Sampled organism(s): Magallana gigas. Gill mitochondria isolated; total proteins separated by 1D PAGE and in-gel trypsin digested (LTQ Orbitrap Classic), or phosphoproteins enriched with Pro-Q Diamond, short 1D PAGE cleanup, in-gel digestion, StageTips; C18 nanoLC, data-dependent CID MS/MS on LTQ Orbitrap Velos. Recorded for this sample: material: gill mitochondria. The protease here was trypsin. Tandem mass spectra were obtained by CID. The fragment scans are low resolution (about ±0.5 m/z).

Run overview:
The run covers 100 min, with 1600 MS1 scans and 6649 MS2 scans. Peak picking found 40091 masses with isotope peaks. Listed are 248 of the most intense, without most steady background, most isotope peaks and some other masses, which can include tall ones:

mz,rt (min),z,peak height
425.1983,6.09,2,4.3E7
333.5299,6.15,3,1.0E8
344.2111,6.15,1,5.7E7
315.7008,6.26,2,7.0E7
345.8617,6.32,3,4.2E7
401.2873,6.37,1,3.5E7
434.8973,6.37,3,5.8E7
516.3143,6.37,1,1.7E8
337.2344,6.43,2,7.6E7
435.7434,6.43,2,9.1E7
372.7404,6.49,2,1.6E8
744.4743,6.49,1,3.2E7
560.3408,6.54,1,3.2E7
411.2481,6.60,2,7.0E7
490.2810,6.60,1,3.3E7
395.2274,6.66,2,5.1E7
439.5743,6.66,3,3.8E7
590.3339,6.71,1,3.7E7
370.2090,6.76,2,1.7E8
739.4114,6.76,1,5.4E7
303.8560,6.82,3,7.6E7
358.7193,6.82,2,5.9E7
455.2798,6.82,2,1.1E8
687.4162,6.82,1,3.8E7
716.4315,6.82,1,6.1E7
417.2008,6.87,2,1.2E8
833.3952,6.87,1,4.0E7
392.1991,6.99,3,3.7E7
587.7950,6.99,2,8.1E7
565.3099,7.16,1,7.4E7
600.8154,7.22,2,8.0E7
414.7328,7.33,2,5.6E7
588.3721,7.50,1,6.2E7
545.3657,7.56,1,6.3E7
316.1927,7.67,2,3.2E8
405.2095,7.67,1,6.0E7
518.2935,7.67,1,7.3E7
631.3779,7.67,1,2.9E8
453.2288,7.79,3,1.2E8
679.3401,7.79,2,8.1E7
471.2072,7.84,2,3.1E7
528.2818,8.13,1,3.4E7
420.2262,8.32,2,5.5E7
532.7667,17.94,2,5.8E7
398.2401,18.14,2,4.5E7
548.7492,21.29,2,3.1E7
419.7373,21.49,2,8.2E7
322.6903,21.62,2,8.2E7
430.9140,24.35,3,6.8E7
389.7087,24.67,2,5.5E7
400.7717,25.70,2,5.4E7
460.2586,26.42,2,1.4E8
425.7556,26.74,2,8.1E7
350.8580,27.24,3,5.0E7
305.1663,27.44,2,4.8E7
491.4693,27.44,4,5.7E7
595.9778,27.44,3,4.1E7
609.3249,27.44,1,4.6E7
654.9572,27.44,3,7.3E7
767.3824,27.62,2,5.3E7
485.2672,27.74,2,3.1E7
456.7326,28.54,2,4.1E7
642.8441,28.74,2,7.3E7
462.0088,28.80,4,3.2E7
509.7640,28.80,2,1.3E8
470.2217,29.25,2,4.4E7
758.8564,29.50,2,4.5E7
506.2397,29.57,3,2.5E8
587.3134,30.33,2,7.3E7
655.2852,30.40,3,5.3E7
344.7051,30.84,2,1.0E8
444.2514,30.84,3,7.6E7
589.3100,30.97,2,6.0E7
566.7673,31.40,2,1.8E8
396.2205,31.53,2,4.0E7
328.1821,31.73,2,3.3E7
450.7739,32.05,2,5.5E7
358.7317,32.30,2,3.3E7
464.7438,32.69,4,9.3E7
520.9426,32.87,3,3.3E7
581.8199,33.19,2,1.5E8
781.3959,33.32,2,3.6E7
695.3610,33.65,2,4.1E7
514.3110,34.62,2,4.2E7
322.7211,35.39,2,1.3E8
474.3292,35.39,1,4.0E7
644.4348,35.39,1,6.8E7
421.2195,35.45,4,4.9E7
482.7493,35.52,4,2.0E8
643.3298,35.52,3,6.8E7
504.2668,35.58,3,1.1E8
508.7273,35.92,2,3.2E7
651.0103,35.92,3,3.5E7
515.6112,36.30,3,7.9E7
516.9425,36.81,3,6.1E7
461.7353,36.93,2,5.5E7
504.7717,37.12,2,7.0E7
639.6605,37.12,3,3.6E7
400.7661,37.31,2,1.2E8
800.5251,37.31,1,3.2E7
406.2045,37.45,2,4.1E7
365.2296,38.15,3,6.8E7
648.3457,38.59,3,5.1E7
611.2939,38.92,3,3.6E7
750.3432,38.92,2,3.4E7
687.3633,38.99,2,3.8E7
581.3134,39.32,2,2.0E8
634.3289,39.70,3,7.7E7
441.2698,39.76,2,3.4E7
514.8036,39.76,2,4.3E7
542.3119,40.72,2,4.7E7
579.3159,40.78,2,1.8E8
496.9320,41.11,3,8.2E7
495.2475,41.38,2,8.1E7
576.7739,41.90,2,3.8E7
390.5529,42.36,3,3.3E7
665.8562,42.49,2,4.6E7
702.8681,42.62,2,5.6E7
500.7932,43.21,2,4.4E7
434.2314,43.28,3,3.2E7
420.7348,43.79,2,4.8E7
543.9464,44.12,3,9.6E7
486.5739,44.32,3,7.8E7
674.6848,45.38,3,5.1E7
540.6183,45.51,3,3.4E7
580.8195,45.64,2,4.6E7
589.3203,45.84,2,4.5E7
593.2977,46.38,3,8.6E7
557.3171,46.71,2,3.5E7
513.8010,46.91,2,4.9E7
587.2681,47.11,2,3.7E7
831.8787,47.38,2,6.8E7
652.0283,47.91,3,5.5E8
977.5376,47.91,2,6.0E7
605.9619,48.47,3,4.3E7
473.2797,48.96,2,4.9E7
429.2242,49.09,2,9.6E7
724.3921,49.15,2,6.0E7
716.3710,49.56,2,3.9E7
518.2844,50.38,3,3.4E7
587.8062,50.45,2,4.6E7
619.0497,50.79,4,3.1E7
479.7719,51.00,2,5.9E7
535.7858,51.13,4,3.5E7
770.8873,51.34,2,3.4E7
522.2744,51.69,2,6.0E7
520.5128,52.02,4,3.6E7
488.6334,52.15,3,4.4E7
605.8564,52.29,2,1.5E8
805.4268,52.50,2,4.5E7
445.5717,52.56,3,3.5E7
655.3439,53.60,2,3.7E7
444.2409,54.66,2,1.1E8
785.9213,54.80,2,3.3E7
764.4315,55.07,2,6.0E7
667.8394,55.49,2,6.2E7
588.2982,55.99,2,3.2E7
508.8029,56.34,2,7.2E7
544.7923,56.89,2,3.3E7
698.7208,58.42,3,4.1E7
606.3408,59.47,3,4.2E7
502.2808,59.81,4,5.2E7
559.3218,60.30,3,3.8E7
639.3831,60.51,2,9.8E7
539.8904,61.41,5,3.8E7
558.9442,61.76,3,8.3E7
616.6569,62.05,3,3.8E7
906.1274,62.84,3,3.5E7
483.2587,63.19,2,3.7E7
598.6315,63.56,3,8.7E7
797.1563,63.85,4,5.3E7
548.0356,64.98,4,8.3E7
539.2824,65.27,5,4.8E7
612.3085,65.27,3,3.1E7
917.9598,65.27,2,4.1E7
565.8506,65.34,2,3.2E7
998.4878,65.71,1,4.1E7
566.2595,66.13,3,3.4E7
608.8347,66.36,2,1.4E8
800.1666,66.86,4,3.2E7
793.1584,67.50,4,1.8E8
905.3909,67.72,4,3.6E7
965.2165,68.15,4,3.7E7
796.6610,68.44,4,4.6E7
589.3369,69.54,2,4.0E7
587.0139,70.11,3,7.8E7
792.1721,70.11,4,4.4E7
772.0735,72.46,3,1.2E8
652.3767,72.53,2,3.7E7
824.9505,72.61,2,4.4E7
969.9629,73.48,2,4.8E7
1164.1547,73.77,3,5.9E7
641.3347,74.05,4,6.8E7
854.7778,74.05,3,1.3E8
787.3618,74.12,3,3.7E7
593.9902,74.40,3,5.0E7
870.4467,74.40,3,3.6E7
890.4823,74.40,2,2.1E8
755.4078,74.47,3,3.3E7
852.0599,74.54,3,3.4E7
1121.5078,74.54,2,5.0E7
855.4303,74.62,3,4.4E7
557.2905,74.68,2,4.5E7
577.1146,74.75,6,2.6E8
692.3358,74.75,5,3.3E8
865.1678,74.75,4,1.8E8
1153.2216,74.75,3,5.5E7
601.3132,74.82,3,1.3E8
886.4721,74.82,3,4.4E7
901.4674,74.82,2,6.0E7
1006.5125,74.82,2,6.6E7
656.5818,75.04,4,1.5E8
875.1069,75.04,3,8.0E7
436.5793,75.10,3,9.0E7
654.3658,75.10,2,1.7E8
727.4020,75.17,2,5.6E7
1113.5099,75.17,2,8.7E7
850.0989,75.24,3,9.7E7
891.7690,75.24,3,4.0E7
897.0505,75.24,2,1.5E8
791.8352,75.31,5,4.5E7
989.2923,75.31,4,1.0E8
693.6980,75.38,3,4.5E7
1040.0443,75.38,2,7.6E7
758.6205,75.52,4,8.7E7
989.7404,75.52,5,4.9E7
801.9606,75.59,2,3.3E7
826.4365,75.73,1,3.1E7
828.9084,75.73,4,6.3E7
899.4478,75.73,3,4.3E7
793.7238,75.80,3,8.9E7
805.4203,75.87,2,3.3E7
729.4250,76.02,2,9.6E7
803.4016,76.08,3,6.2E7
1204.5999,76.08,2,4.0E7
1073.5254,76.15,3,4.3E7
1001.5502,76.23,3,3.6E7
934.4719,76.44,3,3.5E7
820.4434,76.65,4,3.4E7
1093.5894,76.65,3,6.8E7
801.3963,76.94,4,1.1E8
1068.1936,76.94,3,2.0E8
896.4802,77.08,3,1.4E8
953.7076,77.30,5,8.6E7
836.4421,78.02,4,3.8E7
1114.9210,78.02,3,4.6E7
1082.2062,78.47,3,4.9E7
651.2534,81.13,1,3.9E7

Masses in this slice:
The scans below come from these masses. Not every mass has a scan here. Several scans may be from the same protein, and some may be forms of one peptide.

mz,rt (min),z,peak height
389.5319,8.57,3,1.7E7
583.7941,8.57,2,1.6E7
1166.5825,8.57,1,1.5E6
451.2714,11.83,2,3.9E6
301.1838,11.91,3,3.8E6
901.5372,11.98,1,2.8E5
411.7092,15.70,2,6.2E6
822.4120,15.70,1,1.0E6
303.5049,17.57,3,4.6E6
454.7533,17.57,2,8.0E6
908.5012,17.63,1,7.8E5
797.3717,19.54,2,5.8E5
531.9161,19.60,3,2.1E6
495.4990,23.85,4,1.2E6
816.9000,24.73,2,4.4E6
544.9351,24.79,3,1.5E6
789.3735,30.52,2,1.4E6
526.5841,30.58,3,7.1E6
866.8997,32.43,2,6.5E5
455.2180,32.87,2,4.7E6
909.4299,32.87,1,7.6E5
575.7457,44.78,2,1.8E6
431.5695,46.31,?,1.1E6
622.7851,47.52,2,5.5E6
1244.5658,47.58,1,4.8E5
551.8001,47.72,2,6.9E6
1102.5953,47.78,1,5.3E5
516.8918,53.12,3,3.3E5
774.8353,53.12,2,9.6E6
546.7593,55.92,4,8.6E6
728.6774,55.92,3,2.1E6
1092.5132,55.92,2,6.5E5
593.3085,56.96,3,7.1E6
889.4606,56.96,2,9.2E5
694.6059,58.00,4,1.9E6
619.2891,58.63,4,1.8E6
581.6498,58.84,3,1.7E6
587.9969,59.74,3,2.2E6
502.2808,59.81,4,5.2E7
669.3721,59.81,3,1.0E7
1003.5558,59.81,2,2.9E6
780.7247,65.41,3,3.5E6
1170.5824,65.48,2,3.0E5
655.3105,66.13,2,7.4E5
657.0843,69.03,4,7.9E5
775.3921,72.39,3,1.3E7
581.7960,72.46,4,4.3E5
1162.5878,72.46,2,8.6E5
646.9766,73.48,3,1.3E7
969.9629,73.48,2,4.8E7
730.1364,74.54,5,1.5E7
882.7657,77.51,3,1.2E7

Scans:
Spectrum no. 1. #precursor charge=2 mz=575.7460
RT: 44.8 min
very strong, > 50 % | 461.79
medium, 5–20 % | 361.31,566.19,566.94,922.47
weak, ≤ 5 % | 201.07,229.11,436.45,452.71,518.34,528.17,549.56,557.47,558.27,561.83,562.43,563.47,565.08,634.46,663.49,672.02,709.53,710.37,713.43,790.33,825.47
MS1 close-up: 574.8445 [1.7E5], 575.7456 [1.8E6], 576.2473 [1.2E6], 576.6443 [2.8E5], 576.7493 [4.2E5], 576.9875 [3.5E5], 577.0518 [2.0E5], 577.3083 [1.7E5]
What it could be:
1) DLPDSM[+15.9949]DWR - secure
Interpreted peaks: y(7)++ 461.79, y(7) 922.47, precursor-H2O++ 566.94, y(2) 361.31, y(7)-H2O++ 452.71, b(2) 229.11, a(2) 201.07, b(7) 790.33

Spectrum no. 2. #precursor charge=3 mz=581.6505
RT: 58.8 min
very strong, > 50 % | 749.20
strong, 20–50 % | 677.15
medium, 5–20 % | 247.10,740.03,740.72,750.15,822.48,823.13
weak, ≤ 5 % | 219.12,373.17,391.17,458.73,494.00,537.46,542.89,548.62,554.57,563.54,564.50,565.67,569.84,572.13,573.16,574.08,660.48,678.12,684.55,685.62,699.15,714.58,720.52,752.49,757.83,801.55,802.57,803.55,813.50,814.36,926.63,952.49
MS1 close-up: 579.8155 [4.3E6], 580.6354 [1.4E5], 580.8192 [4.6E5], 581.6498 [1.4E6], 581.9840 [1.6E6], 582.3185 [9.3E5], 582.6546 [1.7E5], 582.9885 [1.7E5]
What it could be:
1) VFGSPLLNNQTIHFR - secure
Interpreted peaks: y(13)++ 749.20, y(11)++ 677.15, y(14)++ 822.48, y(13)-H2O++ 740.03, b(2) 247.10, a(2) 219.12, y(14)-H2O++ 813.50, y(12)++ 720.52, b(4) 391.17

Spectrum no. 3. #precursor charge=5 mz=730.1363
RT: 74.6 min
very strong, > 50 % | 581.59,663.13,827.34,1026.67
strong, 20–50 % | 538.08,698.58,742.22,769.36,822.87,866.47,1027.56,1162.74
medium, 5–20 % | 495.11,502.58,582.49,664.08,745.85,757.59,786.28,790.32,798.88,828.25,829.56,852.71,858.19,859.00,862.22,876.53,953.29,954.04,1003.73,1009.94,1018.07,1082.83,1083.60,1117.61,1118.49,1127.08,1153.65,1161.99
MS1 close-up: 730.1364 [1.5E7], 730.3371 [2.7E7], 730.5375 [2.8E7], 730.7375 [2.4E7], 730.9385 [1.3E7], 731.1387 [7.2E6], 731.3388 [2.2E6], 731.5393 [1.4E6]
What it could be:
1) GEGVFMWDVDGNRYYDFLSAYSAVNQGHSHPK - probable
Interpreted peaks: y(12)++ 663.13, y(16)+++ or y(11)++ 581.59, b(17)++ 1026.67, y(14)++ 742.22, y(13)++ 698.58, y(10)++ 538.08, b(16)++ 953.29, b(10)-H2O 1118.49, b(19)-H2O++ 1117.61, y(7) 790.32, b(18)++ 1082.83

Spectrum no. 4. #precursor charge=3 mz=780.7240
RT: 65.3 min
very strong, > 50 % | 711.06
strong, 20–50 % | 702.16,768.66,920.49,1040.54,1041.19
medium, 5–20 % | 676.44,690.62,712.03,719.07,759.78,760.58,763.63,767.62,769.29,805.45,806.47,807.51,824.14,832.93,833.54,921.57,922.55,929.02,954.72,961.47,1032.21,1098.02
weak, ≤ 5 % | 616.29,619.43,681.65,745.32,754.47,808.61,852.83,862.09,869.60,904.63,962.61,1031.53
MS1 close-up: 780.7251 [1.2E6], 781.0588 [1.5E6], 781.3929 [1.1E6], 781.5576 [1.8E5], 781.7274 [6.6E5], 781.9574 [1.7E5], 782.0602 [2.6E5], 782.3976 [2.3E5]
What it could be:
1) LFGFDKVLPM[+15.9949]NTGVEGGETANK - probable
Interpreted peaks: y(14)++ 711.06, b(8) 920.49, y(20)++ or b(20)++ 1040.54, b(14)++ 768.66, b(8) iso1 921.57, y(8) 805.45, y(7) 676.44, y(10) 961.47, b(12)++ 690.62, b(21)++ 1098.02, y(15)++ 767.62, b(15)++ 832.93, y(8) iso1 806.47, b(13)++ 719.07, b(18)++ 954.72, y(10) iso1 962.61, y(9) 904.63, y(6) 619.43

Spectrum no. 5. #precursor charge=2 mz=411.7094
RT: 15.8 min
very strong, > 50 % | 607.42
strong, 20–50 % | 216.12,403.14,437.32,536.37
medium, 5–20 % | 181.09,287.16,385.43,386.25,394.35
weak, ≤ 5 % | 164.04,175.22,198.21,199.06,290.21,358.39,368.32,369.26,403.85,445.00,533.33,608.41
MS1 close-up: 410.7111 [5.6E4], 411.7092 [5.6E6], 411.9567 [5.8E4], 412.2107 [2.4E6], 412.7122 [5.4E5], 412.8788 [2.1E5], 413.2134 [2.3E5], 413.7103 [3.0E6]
What it could be:
1) SQAVFDR - secure
Interpreted peaks: y(5) 607.42, b(2) 216.12, y(3) 437.32, y(4) 536.37, b(3) 287.16, b(4) 386.25, y(5) iso1 608.41, b(2)-NH3 199.06, b(2)-H2O 198.21, y(2) 290.21, y(1) 175.22, b(5) 533.33

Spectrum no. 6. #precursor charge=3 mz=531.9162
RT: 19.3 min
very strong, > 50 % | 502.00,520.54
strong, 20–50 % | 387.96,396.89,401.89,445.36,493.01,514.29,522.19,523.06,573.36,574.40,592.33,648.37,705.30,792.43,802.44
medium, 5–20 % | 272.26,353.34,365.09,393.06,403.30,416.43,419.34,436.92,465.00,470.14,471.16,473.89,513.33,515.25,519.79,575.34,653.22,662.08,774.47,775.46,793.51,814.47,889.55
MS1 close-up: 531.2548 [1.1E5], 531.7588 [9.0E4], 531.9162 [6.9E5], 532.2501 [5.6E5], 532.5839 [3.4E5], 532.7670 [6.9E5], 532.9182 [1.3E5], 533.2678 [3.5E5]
What it could be:
1) GKYNEPLSGNDM[+15.9949]PR - probable
Interpreted peaks: y(9)++ 502.00, y(7)++ 396.89, y(7) 792.43, b(7)++ 401.89, y(6) 705.30, b(7) 802.44, b(5) 592.33, b(8)++ or b(4)-H2O 445.36, y(5) 648.37, y(2) 272.26, b(12)++ 662.08, y(6)++ 353.34, b(9)++ 473.89, y(3) 419.34, b(9)-H2O++ 465.00, y(7) iso1 793.51, b(8) 889.55

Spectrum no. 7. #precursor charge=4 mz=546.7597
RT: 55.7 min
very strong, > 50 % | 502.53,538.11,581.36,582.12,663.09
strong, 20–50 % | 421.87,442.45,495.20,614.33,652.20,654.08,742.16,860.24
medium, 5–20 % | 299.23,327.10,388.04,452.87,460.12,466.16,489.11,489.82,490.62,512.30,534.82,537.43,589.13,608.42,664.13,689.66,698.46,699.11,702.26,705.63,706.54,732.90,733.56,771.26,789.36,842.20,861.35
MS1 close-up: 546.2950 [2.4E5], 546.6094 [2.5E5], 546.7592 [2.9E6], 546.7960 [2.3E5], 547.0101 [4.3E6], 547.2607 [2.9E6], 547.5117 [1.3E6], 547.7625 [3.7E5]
Against scan 3, this peptide measures about 1462.64 Da lighter. The peaks in common include that scan's y(10)++, y(12)++, y(13)++ and y(14)++.
What it could be:
1) YYDFLSAYSAVNQGHSHPK - secure
Interpreted peaks: y(10)++ 538.11, y(11)++ 581.36, y(12)++ 663.09, y(9)++ 502.53, y(12)+++ 442.45, b(7) 860.24, y(14)++ 742.16, y(14)+++ 495.20, b(5) 702.26, b(6)-H2O 771.26, y(11)+++ 388.04, y(13)+++ 466.16, y(13)++ 698.46, b(7) iso1 861.35, b(6) 789.36, y(8)++ 452.87, b(2) 327.10, a(2) 299.23, b(4) 589.13

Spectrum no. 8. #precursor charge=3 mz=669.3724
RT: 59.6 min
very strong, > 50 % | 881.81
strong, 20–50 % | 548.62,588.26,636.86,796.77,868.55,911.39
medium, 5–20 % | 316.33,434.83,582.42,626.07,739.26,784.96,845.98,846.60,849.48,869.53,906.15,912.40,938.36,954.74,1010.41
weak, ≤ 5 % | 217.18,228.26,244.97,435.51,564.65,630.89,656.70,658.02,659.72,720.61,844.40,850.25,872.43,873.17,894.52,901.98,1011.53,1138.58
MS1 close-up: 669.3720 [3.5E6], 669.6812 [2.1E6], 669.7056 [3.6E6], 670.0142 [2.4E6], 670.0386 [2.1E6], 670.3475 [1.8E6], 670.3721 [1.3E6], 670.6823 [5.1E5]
What it could be:
1) MLAVDHEDVKPDILILGK - secure
Interpreted peaks: y(16)++ 881.81, b(8) 911.39, y(8) 868.55, y(10)++ 548.62, y(16)+++ 588.26, y(14)++ 796.77, y(17)++ 938.36, y(13)++ 739.26, b(9) 1010.41, b(8) iso1 912.40, y(8) iso1 869.53, y(8)++ 434.83, b(3) 316.33, a(2) 217.18, b(9) iso1 1011.53, y(6) 656.70, b(2) 244.97, b(10) 1138.58, b(16)++ 901.98

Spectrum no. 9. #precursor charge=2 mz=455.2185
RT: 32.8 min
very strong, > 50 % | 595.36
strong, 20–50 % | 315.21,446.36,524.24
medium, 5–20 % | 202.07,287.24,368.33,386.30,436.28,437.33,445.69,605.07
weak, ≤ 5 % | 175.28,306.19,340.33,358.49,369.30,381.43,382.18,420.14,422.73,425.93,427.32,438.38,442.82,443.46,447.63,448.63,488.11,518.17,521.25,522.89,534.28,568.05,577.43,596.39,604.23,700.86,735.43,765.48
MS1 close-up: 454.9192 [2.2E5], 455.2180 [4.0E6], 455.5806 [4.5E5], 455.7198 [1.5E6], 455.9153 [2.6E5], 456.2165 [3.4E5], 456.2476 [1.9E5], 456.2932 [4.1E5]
What it could be:
1) SGGIASMMR - secure
Interpreted peaks: y(5) 595.36, y(4) 524.24, b(4) 315.21, precursor-H2O++ 446.36, y(3) 437.33, a(4) 287.24, b(5) 386.30, b(5)-H2O 368.33, b(3) 202.07, y(5) iso1 596.39, y(7) 765.48, y(3) iso1 438.38, y(3)-NH3 420.14, y(2) 306.19, b(8) 735.43, y(1) 175.28

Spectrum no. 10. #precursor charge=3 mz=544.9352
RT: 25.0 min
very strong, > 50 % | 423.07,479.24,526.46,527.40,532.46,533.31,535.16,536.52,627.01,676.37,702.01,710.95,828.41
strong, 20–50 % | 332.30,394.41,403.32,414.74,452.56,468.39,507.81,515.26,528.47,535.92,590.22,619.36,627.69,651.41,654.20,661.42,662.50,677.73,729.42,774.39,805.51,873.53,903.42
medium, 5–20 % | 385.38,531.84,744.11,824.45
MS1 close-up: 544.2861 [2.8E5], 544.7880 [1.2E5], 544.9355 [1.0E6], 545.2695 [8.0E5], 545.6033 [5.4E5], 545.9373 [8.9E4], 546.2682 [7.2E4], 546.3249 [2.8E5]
Relative to scan 4, this peptide measures about 707.37 Da lighter. Recurring here: scan 4's y(6), y(7), y(8) and y(14)++. Shifted by that mass, divided by the ion's charge: scan 4's b(14)++ to 414.74 (b(8)++ here), b(15)++ to 479.24 (b(9)++ here), b(21)++ to 744.11 (b(15)++ here).
What it could be:
1) VLPM[+15.9949]NTGVEGGETANK - secure
Interpreted peaks: y(7) 676.37, y(14)++ 710.95, b(8) 828.41, b(11)++ 536.52, b(9)++ 479.24, y(8)++ 403.32, y(6) 619.36, b(10)++ 507.81, y(8) 805.51, b(7) 729.42, b(13)++ 651.41, b(8)++ 414.74, y(3) 332.30, y(8)-H2O++ 394.41, y(11)++ 531.84, b(15)++ 744.11

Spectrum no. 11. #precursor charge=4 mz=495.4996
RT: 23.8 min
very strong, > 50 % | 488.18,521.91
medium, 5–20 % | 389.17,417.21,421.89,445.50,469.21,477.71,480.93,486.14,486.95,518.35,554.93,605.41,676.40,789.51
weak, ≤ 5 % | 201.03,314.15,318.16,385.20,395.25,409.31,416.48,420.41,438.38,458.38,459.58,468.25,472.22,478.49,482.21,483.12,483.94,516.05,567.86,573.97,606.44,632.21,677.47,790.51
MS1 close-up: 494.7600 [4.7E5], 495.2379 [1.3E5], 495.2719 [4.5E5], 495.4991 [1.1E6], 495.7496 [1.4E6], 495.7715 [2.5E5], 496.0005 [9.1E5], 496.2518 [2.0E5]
What it could be: unknown

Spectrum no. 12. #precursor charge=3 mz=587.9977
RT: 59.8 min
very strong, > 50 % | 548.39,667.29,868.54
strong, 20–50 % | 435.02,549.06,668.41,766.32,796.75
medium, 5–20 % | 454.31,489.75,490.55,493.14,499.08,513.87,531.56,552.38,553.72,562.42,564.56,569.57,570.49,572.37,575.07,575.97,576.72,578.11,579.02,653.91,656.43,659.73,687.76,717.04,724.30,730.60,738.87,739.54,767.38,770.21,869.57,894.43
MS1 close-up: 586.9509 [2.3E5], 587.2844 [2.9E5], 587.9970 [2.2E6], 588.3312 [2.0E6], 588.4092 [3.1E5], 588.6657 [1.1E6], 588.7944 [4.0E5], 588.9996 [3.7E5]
Against scan 8, this peptide measures about 244.12 Da lighter. The peaks in common include scan 8's y(6), y(8), y(8)++, y(10)++, y(13)++ and y(14)++. Shifted by that mass: that scan's b(8) to 667.29 (b(6) here), b(9) to 766.32 (b(7) here), b(10) to 894.43 (b(8) here).
What it could be:
1) AVDHEDVKPDILILGK - probable
Interpreted peaks: b(6) 667.29, y(8) 868.54, y(10)++ 548.39, y(14)++ 796.75, b(7) 766.32, y(8)++ 435.02, b(6) iso1 668.41, y(14)+++ 531.56, y(8) iso1 869.57, y(13)++ 738.87, y(9)++ 499.08, b(7) iso1 767.38, b(8) 894.43, y(6) 656.43, b(10)++ 553.72, b(5) 552.38

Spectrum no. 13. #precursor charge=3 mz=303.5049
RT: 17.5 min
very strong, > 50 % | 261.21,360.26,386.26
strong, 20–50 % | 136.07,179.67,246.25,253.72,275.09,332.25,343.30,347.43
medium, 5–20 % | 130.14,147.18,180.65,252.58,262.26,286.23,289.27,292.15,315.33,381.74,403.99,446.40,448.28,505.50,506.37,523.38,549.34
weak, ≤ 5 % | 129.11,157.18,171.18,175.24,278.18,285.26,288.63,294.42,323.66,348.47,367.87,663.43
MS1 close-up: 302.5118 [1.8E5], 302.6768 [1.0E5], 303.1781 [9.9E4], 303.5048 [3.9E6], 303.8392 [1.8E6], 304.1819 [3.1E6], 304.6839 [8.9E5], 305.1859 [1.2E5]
What it could be:
1) KWAYNVK - secure
Interpreted peaks: y(3) 360.26, b(3) 386.26, immonium Y 136.07, b(5)++ 332.25, y(2) 246.25, b(4)++ 275.09, b(4) 549.34, b(2) 315.33, y(1) 147.18, y(1)-NH3 130.14, y(4) 523.38, b(5) 663.43, y(1)-H2O 129.11

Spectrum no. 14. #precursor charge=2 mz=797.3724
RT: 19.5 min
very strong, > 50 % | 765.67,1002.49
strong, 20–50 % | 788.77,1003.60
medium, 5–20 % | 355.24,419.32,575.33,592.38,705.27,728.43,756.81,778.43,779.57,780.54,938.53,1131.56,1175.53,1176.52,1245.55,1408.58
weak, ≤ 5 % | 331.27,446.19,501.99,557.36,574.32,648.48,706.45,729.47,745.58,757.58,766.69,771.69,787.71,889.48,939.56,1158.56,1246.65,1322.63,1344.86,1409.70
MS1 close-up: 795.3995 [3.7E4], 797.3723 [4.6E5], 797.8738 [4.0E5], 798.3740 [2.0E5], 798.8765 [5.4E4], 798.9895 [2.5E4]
Same neutral mass as scan 6, in a different charge state and at about the same time. Shared peaks include that scan's b(5), b(8), y(3), y(5), y(6) and y(9)++.
What it could be:
1) GKYNEPLSGNDM[+15.9949]PR - secure
Interpreted peaks: y(9) 1002.49, y(9) iso1 1003.60, b(11) 1175.53, y(3) 419.32, b(5) 592.38, y(6) 705.27, b(11) iso1 1176.52, y(11) 1245.55, b(5)-NH3 575.33, y(10) 1131.56, y(12) 1408.58, y(10)-H2O++ 557.36, b(5)-H2O 574.32, y(9)++ 501.99, y(11) iso1 1246.65, b(8) 889.48, b(12) 1322.63, y(12) iso1 1409.70, b(4)-NH3 446.19, b(3)-H2O 331.27, y(6) iso1 706.45, y(5) 648.48, b(11)-NH3 1158.56

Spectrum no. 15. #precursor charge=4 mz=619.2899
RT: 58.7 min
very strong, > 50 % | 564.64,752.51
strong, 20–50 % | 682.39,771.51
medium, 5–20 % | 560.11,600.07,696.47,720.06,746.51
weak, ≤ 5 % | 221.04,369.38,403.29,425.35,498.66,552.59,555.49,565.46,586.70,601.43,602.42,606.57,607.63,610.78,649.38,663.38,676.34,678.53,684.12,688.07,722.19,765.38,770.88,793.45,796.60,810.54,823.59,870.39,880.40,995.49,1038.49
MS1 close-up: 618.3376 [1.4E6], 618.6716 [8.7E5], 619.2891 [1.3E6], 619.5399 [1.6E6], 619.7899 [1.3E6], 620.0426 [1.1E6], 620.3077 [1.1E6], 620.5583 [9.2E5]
What it could be:
1) YGPLGMVHIDAHSDTSDTMLGEK - secure
Interpreted peaks: y(21)+++ 752.51, y(22)+++ 771.51, y(19)+++ 682.39, y(5)-NH3 560.11, y(13)++ 696.47, y(6) 678.53, b(2) 221.04, b(6)-H2O 601.43, y(8) 880.40, y(7) 793.45

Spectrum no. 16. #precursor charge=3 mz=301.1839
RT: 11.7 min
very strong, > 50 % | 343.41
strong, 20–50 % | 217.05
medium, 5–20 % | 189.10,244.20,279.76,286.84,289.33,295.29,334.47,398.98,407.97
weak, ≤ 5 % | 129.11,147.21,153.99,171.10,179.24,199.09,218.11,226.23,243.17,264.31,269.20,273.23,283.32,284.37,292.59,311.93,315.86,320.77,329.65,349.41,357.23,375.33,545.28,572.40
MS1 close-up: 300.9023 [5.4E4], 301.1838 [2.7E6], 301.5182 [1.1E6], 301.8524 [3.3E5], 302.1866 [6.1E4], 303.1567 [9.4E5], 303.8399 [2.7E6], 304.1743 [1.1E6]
What it could be:
1) SELSKLPK - secure
Interpreted peaks: y(6)++ 343.41, b(2) 217.05, a(2) 189.10, y(7)++ 407.97, y(5)++ 286.84, y(2) 244.20, precursor-H2O+++ 295.29, y(3) 357.23, b(2)-H2O 199.09, y(3)++ 179.24, y(1)-H2O 129.11, y(2)-H2O 226.23

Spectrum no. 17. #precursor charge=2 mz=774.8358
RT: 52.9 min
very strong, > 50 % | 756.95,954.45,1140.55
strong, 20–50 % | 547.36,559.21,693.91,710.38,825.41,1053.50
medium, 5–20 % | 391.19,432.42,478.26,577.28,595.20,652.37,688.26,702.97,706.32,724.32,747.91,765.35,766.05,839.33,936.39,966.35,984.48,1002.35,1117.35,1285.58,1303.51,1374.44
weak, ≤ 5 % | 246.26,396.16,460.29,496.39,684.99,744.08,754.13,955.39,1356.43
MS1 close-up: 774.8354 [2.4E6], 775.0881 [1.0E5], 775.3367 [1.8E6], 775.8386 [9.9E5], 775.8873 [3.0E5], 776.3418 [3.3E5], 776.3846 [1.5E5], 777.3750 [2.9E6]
What it could be:
1) GSTYSVEDYDWAR - secure
Interpreted peaks: y(7) 954.45, y(9) 1140.55, y(6) 825.41, y(11)-H2O++ 693.91, y(8) 1053.50, y(4) 547.36, y(5) 710.38, y(10) or b(11) 1303.51, y(3) 432.42, b(9) 1002.35, b(6)-H2O 577.28, b(10) 1117.35, b(6) 595.20, y(11)++ 702.97, b(12) 1374.44, b(8) 839.33, b(7)-H2O 706.32, b(7) 724.32, y(10)++ 652.37, precursor-H2O++ 766.05, b(9)-H2O 984.48, y(7)-H2O 936.39, b(4)-H2O 391.19, b(5)-H2O 478.26, y(7) iso1 955.39, b(12)-H2O 1356.43, b(5) 496.39

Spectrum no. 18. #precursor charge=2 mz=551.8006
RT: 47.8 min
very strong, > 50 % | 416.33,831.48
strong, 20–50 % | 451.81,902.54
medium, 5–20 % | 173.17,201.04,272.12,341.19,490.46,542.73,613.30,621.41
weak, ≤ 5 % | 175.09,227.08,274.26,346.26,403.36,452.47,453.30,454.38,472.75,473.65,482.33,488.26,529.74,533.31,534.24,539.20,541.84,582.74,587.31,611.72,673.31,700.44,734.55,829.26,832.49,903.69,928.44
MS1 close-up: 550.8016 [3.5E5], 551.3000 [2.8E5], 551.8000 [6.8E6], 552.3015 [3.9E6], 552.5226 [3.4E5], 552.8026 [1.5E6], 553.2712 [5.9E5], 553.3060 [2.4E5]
What it could be:
1) SLAPLMSEVR - secure
Interpreted peaks: y(7) 831.48, y(7)++ 416.33, y(8)++ 451.81, y(8) 902.54, b(3) 272.12, b(2) 201.04, a(2) 173.17, y(4) 490.46, precursor-H2O++ 542.73, y(5) 621.41, b(6) 613.30, a(4) 341.19, b(5) 482.33, y(6) 734.55, b(9) 928.44, y(3) 403.36, y(7) iso1 832.49, y(2) 274.26, b(8) 829.26, b(7) 700.44, y(8) iso1 903.69

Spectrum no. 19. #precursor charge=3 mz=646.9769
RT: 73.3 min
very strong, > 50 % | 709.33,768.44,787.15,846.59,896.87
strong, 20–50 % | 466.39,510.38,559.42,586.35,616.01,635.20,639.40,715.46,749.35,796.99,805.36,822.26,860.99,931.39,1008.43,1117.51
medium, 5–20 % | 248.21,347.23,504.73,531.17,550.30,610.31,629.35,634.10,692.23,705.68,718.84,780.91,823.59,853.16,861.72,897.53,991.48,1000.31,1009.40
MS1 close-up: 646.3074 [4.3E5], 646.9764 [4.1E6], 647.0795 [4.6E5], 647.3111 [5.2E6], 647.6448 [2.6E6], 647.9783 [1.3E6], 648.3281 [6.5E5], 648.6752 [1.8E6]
What it could be:
1) AFYNNVLGEYEEYVTK - secure
Interpreted peaks: b(14)++ 846.59, y(6) 768.44, b(15)++ 896.87, b(6) 709.33, y(10)++ 616.01, b(13)++ 796.99, y(7) 931.39, b(9) 1008.43, y(9)++ 559.42, y(7)++ 466.39, y(9) 1117.51, b(7) 822.26, b(7)-NH3 805.36, y(14)++ 860.99, b(10)++ 586.35, y(4) 510.38, b(12)++ 715.46, y(5) 639.40, b(6)-NH3 692.23, b(5) 610.31, y(3) 347.23, b(9) iso1 1009.40, y(2) 248.21, y(8)++ 531.17, b(9)++ 504.73, y(9)-H2O++ 550.30

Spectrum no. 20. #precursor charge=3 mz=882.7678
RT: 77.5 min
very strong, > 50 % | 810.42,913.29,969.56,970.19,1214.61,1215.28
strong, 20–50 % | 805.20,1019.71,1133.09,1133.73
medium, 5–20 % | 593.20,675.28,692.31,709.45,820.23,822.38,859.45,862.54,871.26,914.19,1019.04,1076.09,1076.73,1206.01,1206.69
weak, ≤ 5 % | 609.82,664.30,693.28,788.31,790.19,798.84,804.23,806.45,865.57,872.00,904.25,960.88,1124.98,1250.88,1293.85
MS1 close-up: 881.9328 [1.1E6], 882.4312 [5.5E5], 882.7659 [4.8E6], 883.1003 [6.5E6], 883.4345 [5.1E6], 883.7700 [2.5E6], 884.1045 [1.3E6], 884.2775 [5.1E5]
Against scan 19, the neutral mass is about 707.37 Da heavier. Recurring here: that scan's b(7). Moved by the same mass, divided by the ion's charge: scan 19's b(15)++ to 1250.88 (b(21)++ here), y(7)++ to 820.23 (y(13)++ here), y(9)++ to 913.29 (y(15)++ here), y(10)++ to 969.56 (y(16)++ here), y(14)++ to 1214.61 (y(20)++ here).
What it could be:
1) AFYNNVLGEYEEYVTKLFGFDK - probable
Interpreted peaks: y(15)++ 913.29, y(16)++ 969.56, y(20)+++ 810.42, y(20)++ 1214.61, y(19)++ 1133.09, y(18)++ 1076.09, b(6)-NH3 692.31, y(17)++ 1019.04, b(6) or y(6)-NH3 709.45, b(7) 822.38, y(13)++ 820.23, b(5)-NH3 593.20, b(6)-NH3 iso1 693.28, b(21)++ 1250.88

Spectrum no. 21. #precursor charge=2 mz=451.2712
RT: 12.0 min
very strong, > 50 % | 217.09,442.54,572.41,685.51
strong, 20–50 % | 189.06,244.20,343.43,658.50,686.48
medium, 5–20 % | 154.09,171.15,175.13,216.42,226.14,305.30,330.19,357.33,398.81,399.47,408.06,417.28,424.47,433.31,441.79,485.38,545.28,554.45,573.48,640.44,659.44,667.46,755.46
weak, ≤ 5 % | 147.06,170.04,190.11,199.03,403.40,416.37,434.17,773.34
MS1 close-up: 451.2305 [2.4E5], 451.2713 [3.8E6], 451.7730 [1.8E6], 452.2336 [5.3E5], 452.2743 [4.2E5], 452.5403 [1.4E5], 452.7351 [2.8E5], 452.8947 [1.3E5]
The same neutral mass as scan 16, in a different charge state and at about the same time. Shared peaks include that scan's b(2), y(2), y(3), y(6)++ and y(7)++.
What it could be:
1) SELSKLPK - secure
Interpreted peaks: y(6) 685.51, b(2) 217.09, precursor-H2O++ 442.54, y(5) 572.41, y(6)++ 343.43, y(6) iso1 686.48, b(6) 658.50, a(2) 189.06, y(2) 244.20, y(3) 357.33, b(6)-H2O 640.44, y(7)-H2O++ 398.81, y(5) iso1 573.48, y(2)-H2O 226.14, y(4) 485.38, b(7) 755.46, b(6) iso1 659.44, b(5) 545.28, y(7)++ 408.06, b(4) 417.28, b(3) 330.19, y(6)-H2O 667.46, y(5)-H2O 554.45, y(1) 147.06, b(2)-H2O 199.03

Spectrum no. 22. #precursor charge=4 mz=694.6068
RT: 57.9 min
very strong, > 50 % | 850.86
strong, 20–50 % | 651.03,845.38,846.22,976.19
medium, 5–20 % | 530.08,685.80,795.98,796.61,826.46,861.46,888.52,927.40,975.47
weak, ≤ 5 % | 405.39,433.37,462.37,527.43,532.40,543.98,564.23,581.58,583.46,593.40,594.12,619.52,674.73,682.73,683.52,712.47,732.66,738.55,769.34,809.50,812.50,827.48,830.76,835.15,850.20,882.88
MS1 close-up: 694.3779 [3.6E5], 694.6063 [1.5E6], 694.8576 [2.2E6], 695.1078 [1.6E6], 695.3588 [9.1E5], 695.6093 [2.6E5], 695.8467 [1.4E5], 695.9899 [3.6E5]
What it could be:
1) IIDKEINPYVDQWEQEGQFPAKK - secure
Interpreted peaks: y(21)+++ 850.86, b(11)++ 651.03, y(14)++ 845.38, y(16)++ 975.47, y(22)+++ 888.52, y(13)++ 795.98, b(7) 826.46, b(7) iso1 827.48, b(6) 712.47, y(12)++ 738.55, b(7)-NH3 809.50

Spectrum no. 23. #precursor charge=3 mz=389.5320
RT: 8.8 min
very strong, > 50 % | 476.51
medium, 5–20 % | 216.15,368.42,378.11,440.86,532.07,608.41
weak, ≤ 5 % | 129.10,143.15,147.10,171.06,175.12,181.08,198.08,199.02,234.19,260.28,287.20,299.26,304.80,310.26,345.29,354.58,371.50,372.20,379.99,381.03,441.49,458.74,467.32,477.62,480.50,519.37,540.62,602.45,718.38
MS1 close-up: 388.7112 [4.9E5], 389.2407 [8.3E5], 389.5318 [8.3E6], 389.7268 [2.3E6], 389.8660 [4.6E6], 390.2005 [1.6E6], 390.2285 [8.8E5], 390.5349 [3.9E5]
What it could be:
1) SQAVFDRESK - secure
Interpreted peaks: y(8)++ 476.51, b(4)-H2O 368.42, b(2) 216.15, y(7)++ 440.86, y(2) 234.19, y(4)++ 260.28, y(1) 147.10, b(2)-NH3 199.02, y(9)++ 540.62

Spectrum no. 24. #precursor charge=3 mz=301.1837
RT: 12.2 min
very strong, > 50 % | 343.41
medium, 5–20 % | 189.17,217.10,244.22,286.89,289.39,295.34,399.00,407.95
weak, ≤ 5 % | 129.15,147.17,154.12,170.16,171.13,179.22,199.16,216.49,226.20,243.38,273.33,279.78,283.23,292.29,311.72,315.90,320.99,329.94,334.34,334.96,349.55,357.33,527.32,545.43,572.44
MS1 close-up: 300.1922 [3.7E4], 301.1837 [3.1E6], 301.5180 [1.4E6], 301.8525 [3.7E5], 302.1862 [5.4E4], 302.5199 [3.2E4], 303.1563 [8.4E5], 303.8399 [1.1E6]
Same precursor as scan 16. The peaks in common include scan 16's b(2), y(2), y(3), y(3)++, y(5)++, y(6)++ and y(7)++.
What it could be:
1) SELSKLPK - secure
Interpreted peaks: y(6)++ 343.41, b(2) 217.10, y(7)-H2O++ 399.00, a(2) 189.17, y(7)++ 407.95, y(5)++ 286.89, y(2) 244.22, precursor-H2O+++ 295.34, y(6)-H2O++ 334.34, y(3) 357.33, b(6)++ 329.94, y(1)-H2O 129.15, b(2)-H2O 199.16, y(3)++ 179.22

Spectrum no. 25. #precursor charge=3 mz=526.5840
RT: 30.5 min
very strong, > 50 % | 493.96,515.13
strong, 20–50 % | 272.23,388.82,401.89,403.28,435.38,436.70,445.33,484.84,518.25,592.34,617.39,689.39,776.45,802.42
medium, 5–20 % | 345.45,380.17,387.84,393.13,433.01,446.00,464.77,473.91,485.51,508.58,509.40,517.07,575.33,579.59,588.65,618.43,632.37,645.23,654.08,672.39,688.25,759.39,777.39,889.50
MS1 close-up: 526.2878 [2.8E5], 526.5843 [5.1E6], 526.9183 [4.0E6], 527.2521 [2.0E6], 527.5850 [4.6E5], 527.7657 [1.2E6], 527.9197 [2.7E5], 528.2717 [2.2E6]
Against scan 6, this peptide measures about 16.00 Da lighter. Recurring here: that scan's b(5), b(7), b(7)++, b(9)++ and y(2). Moved by the same mass, divided by the ion's charge: scan 6's b(12)++ to 654.08, y(3) to 403.28, y(5) to 632.37, y(7) to 776.45, y(7)++ to 388.82.
What it could be:
1) GKYNEPLSGNDMPR - secure
Interpreted peaks: y(9)++ 493.96, y(7)++ 388.82, y(7) 776.45, b(5) 592.34, y(4) 518.25, y(6) or b(6) 689.39, b(7)++ 401.89, b(7) 802.42, y(3) 403.28, y(9)-H2O++ 484.84, y(2) 272.23, b(11)++ 588.65, y(5) 632.37, b(12)++ 654.08, b(9)++ 473.91, b(5)-NH3 575.33, b(6)++ or y(6)++ 345.45, y(8) or b(8) 889.50, y(7) iso1 777.39, y(7)-NH3 759.39, b(9)-H2O++ 464.77

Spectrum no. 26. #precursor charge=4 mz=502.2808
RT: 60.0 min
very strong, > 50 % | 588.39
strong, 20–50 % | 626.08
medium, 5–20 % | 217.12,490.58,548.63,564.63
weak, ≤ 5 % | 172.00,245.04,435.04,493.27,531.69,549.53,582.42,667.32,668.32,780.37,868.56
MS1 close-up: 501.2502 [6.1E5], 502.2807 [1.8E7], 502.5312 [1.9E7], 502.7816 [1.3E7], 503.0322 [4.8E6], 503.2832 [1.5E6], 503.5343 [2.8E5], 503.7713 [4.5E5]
The same neutral mass as scan 8, in a different charge state and at about the same time. Recurring here: scan 8's b(2), y(8), y(10)++ and y(16)+++.
What it could be:
1) MLAVDHEDVKPDILILGK - probable
Interpreted peaks: y(16)+++ 588.39, y(17)+++ 626.08, y(9)-NH3++ 490.58, y(10)++ 548.63, a(2) 217.12, y(15)+++ 564.63, b(2) 245.04, b(6) 667.32, y(8) 868.56, b(6) iso1 668.32

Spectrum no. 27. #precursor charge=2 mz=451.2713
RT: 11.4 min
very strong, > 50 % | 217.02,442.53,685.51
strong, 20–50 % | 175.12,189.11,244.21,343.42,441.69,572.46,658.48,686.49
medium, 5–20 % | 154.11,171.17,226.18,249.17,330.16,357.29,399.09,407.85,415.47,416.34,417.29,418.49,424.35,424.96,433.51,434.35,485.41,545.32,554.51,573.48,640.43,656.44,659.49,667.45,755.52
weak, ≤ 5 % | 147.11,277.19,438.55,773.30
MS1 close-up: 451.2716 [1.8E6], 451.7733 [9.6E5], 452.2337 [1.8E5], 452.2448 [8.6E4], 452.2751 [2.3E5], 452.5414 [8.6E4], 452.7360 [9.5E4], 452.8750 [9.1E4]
The same precursor as scan 21. Shared peaks include that scan's y(1), y(2), y(3), y(4), y(5), y(6), y(6)++ and y(7)++.
What it could be:
1) SELSKLPK - secure
Interpreted peaks: y(6) 685.51, b(2) 217.02, precursor-H2O++ 442.53, y(5) 572.46, y(6)++ 343.42, b(6) 658.48, a(2) 189.11, y(6) iso1 686.49, y(2) 244.21, y(3) 357.29, b(6)-H2O 640.43, y(2)-H2O 226.18, y(5) iso1 573.48, b(5) 545.32, y(5)-H2O 554.51, b(7) 755.52, y(6)-H2O 667.45, b(6) iso1 659.49, y(4) 485.41, y(7)++ 407.85, b(3) 330.16, y(1) 147.11

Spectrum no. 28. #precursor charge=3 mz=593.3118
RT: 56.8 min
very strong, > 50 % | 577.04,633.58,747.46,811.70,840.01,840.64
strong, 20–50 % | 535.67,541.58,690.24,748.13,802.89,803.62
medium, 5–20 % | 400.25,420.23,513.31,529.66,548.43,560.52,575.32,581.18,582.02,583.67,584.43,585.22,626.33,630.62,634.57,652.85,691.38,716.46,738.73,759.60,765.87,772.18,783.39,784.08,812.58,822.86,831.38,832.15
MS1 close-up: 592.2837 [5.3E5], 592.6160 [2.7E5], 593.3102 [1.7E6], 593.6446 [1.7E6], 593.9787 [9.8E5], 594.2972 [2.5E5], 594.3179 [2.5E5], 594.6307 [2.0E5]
What it could be:
1) VGQDLIGSTMTDKWVK - secure
Interpreted peaks: y(15)++ 840.01, y(14)++ 811.70, y(11)++ 633.58, y(10)++ 577.04, y(13)++ 747.46, y(12)++ 690.24, y(14)+++ 541.58, b(5) 513.31, b(6) 626.33, b(4) 400.25, y(9)++ 548.43

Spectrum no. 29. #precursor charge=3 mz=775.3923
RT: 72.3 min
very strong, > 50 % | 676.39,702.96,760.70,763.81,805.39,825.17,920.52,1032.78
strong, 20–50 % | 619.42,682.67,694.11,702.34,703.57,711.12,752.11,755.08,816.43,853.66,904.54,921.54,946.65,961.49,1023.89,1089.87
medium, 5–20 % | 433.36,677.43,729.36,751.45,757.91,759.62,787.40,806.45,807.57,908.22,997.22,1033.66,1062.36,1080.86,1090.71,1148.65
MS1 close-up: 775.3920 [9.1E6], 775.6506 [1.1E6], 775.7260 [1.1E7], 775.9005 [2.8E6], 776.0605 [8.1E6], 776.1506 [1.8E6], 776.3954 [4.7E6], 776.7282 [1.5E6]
Compared with scan 4, the neutral mass is about 16.00 Da lighter. Shared peaks include scan 4's b(8), y(6), y(7), y(8), y(9) and y(10). Moved by the same mass, divided by the ion's charge: that scan's b(12)++ to 682.67, b(13)++ to 711.12, b(14)++ to 760.70, b(15)++ to 825.17, b(18)++ to 946.65.
What it could be:
1) LFGFDKVLPMNTGVEGGETANK - secure
Interpreted peaks: b(8) 920.52, y(20)++ or b(20)++ 1032.78, b(14)++ 760.70, b(15)++ 825.17, y(14)++ 702.96, y(8) 805.39, y(7) 676.39, b(21)++ 1089.87, b(8) iso1 921.54, b(12)++ 682.67, b(18)++ 946.65, y(10) 961.49, b(16)++ 853.66, y(6) 619.42, b(13)++ 711.12, y(9) 904.54, y(8) iso1 806.45, b(14)-H2O++ 751.45, y(7) iso1 677.43, b(19)++ 997.22, y(15)++ 759.62, y(4) 433.36, b(10) 1148.65, y(8)-H2O 787.40

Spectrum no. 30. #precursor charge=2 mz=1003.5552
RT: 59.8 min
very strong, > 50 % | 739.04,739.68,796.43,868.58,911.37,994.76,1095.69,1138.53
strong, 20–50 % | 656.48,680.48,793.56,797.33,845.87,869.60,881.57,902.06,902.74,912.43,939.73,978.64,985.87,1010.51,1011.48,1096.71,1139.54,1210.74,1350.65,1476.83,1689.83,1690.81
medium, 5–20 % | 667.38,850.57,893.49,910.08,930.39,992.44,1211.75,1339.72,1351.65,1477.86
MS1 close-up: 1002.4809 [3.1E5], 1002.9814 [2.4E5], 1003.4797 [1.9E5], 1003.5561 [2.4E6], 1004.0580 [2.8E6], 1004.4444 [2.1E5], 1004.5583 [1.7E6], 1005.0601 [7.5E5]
The same neutral mass as scan 8, in a different charge state and at about the same time. Recurring here: that scan's b(8), b(9), b(10), b(16)++, y(6), y(8), y(13)++ and y(16)++.
What it could be:
1) MLAVDHEDVKPDILILGK - secure
Interpreted peaks: b(8) 911.37, y(13)++ 739.04, y(8) 868.58, y(10) 1095.69, precursor-H2O++ 994.76, b(10) 1138.53, b(7) or y(14)++ 796.43, b(9) 1010.51, b(12) 1350.65, b(16)++ 902.06, y(11) 1210.74, b(8) iso1 912.43, y(10) iso1 1096.71, y(13) 1476.83, y(6) 656.48, b(15) iso1 1690.81, b(15) 1689.83, y(8) iso1 869.60, y(16)++ 881.57, b(10) iso1 1139.54, b(9) iso1 1011.48, y(9)-H2O 978.64, y(11) iso1 1211.75, b(17)++ 930.39, b(6) 667.38, y(13) iso1 1477.86, y(8)-H2O 850.57, b(12) iso1 1351.65, y(12) 1339.72, b(9)-H2O 992.44

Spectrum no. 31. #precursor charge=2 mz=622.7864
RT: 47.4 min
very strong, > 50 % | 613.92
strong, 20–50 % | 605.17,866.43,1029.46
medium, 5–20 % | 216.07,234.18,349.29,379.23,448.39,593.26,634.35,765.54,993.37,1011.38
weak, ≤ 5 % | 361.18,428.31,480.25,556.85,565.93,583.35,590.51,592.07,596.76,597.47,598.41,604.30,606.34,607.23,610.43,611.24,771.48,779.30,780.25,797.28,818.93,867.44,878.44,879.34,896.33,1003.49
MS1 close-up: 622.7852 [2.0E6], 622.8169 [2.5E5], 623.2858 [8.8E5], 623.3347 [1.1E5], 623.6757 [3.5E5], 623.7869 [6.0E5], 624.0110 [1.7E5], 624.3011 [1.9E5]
What it could be:
1) NTYTMWVDSK - secure
Interpreted peaks: precursor-H2O++ 613.92, y(8) 1029.46, y(7) 866.43, y(3) 349.29, y(6) 765.54, y(5) 634.35, b(5)-H2O 593.26, b(3) 379.23, y(2) 234.18, b(8)-H2O 993.37, y(4) 448.39, b(7)-H2O 878.44, b(7) 896.33, b(4) 480.25, y(9)++ 565.93, b(3)-H2O 361.18, b(5) 611.24, b(6) 797.28, b(6)-H2O 779.30, a(5) 583.35, y(7) iso1 867.44

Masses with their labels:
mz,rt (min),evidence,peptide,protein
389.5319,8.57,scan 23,SQAVFDRESK,Ornithine aminotransferase (A0A8W8IR71)
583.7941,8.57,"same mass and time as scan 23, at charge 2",SQAVFDRESK,Ornithine aminotransferase (A0A8W8IR71)
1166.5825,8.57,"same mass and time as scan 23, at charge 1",SQAVFDRESK,Ornithine aminotransferase (A0A8W8IR71)
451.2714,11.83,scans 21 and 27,SELSKLPK,Ornithine aminotransferase (A0A8W8IR71)
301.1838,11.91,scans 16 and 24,SELSKLPK,Ornithine aminotransferase (A0A8W8IR71)
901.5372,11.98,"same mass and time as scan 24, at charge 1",SELSKLPK,Ornithine aminotransferase (A0A8W8IR71)
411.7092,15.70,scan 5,SQAVFDR,Ornithine aminotransferase (A0A8W8IR71)
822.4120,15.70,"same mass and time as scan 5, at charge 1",SQAVFDR,Ornithine aminotransferase (A0A8W8IR71)
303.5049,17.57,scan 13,KWAYNVK,Ornithine aminotransferase (A0A8W8IR71)
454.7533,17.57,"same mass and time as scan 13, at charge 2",KWAYNVK,Ornithine aminotransferase (A0A8W8IR71)
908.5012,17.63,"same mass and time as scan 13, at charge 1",KWAYNVK,Ornithine aminotransferase (A0A8W8IR71)
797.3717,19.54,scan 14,GKYNEPLSGNDM[+15.9949]PR,"Agmatinase, mitochondrial (K1Q8V9)"
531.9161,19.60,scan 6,GKYNEPLSGNDM[+15.9949]PR,"Agmatinase, mitochondrial (K1Q8V9)"
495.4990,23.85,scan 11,unlabelled,-
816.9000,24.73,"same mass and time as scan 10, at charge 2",VLPM[+15.9949]NTGVEGGETANK,Ornithine aminotransferase (A0A8W8IR71)
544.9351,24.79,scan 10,VLPM[+15.9949]NTGVEGGETANK,Ornithine aminotransferase (A0A8W8IR71)
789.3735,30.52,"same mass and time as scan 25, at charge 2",GKYNEPLSGNDMPR,"Agmatinase, mitochondrial (K1Q8V9)"
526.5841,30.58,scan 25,GKYNEPLSGNDMPR,"Agmatinase, mitochondrial (K1Q8V9)"
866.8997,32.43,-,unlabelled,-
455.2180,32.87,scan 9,SGGIASMMR,"Agmatinase, mitochondrial (K1Q8V9)"
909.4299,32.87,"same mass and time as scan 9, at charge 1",SGGIASMMR,"Agmatinase, mitochondrial (K1Q8V9)"
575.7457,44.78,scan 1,DLPDSM[+15.9949]DWR,Counting factor associated protein D (A0A8W8NWQ5)
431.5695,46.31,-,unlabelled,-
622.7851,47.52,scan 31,NTYTMWVDSK,Counting factor associated protein D (A0A8W8NWQ5)
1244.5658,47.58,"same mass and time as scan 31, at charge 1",NTYTMWVDSK,Counting factor associated protein D (A0A8W8NWQ5)
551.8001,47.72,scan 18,SLAPLMSEVR,"Agmatinase, mitochondrial (K1Q8V9)"
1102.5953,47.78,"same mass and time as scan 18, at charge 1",SLAPLMSEVR,"Agmatinase, mitochondrial (K1Q8V9)"
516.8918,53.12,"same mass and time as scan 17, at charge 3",GSTYSVEDYDWAR,"Agmatinase, mitochondrial (K1Q8V9)"
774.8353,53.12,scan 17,GSTYSVEDYDWAR,"Agmatinase, mitochondrial (K1Q8V9)"
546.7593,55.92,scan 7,YYDFLSAYSAVNQGHSHPK,Ornithine aminotransferase (A0A8W8IR71)
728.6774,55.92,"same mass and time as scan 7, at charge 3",YYDFLSAYSAVNQGHSHPK,Ornithine aminotransferase (A0A8W8IR71)
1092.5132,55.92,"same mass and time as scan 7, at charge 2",YYDFLSAYSAVNQGHSHPK,Ornithine aminotransferase (A0A8W8IR71)
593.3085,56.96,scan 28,VGQDLIGSTMTDKWVK,Counting factor associated protein D (A0A8W8NWQ5)
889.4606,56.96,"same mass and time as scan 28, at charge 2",VGQDLIGSTMTDKWVK,Counting factor associated protein D (A0A8W8NWQ5)
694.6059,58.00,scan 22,IIDKEINPYVDQWEQEGQFPAKK,Acyl-CoA dehydrogenase 6 (A0A8W8N0W7)
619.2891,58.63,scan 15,YGPLGMVHIDAHSDTSDTMLGEK,"Agmatinase, mitochondrial (K1Q8V9)"
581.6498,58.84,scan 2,VFGSPLLNNQTIHFR,Acyl-CoA dehydrogenase 6 (A0A8W8N0W7)
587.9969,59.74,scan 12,AVDHEDVKPDILILGK,Ornithine aminotransferase (A0A8W8IR71)
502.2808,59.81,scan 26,MLAVDHEDVKPDILILGK,Ornithine aminotransferase (A0A8W8IR71)
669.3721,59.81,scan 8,MLAVDHEDVKPDILILGK,Ornithine aminotransferase (A0A8W8IR71)
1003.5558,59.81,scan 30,MLAVDHEDVKPDILILGK,Ornithine aminotransferase (A0A8W8IR71)
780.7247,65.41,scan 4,LFGFDKVLPM[+15.9949]NTGVEGGETANK,Ornithine aminotransferase (A0A8W8IR71)
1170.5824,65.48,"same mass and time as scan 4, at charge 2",LFGFDKVLPM[+15.9949]NTGVEGGETANK,Ornithine aminotransferase (A0A8W8IR71)
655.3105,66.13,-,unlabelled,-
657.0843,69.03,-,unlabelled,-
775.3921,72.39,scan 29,LFGFDKVLPMNTGVEGGETANK,Ornithine aminotransferase (A0A8W8IR71)
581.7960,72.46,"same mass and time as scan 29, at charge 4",LFGFDKVLPMNTGVEGGETANK,Ornithine aminotransferase (A0A8W8IR71)
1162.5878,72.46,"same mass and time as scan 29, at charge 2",LFGFDKVLPMNTGVEGGETANK,Ornithine aminotransferase (A0A8W8IR71)
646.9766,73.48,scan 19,AFYNNVLGEYEEYVTK,Ornithine aminotransferase (A0A8W8IR71)
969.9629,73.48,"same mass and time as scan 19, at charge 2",AFYNNVLGEYEEYVTK,Ornithine aminotransferase (A0A8W8IR71)
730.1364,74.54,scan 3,GEGVFMWDVDGNRYYDFLSAYSAVNQGHSHPK,Ornithine aminotransferase (A0A8W8IR71)
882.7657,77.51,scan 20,AFYNNVLGEYEEYVTKLFGFDK,Ornithine aminotransferase (A0A8W8IR71)

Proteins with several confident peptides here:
- Scans 1, 28 and 31: 3 peptides of Counting factor associated protein D (A0A8W8NWQ5, Magallana gigas). These scans cover residues 122-137, 146-155 and 320-328 of its 538 residues.
- Scans 2 and 22: 2 peptides of Acyl-CoA dehydrogenase 6 (A0A8W8N0W7, Magallana gigas). These scans cover residues 59-81 and 312-326 of its 429 residues.
- Scans 3, 4, 5, 7, 8, 10, 12, 13, 16, 19, 20, 21, 23, 24, 26, 27, 29 and 30: 12 peptides of Ornithine aminotransferase (A0A8W8IR71, Magallana gigas). These scans cover residues 65-74, 90-121, 139-176, 180-186, 300-317 and 383-390 of its 462 residues.
- Scans 6, 9, 14, 15, 17, 18 and 25: 5 peptides of Agmatinase, mitochondrial (CGI_10012293, K1Q8V9, Magallana gigas). These scans cover residues 21-43, 158-180, 208-220 and 236-245 of its 335 residues.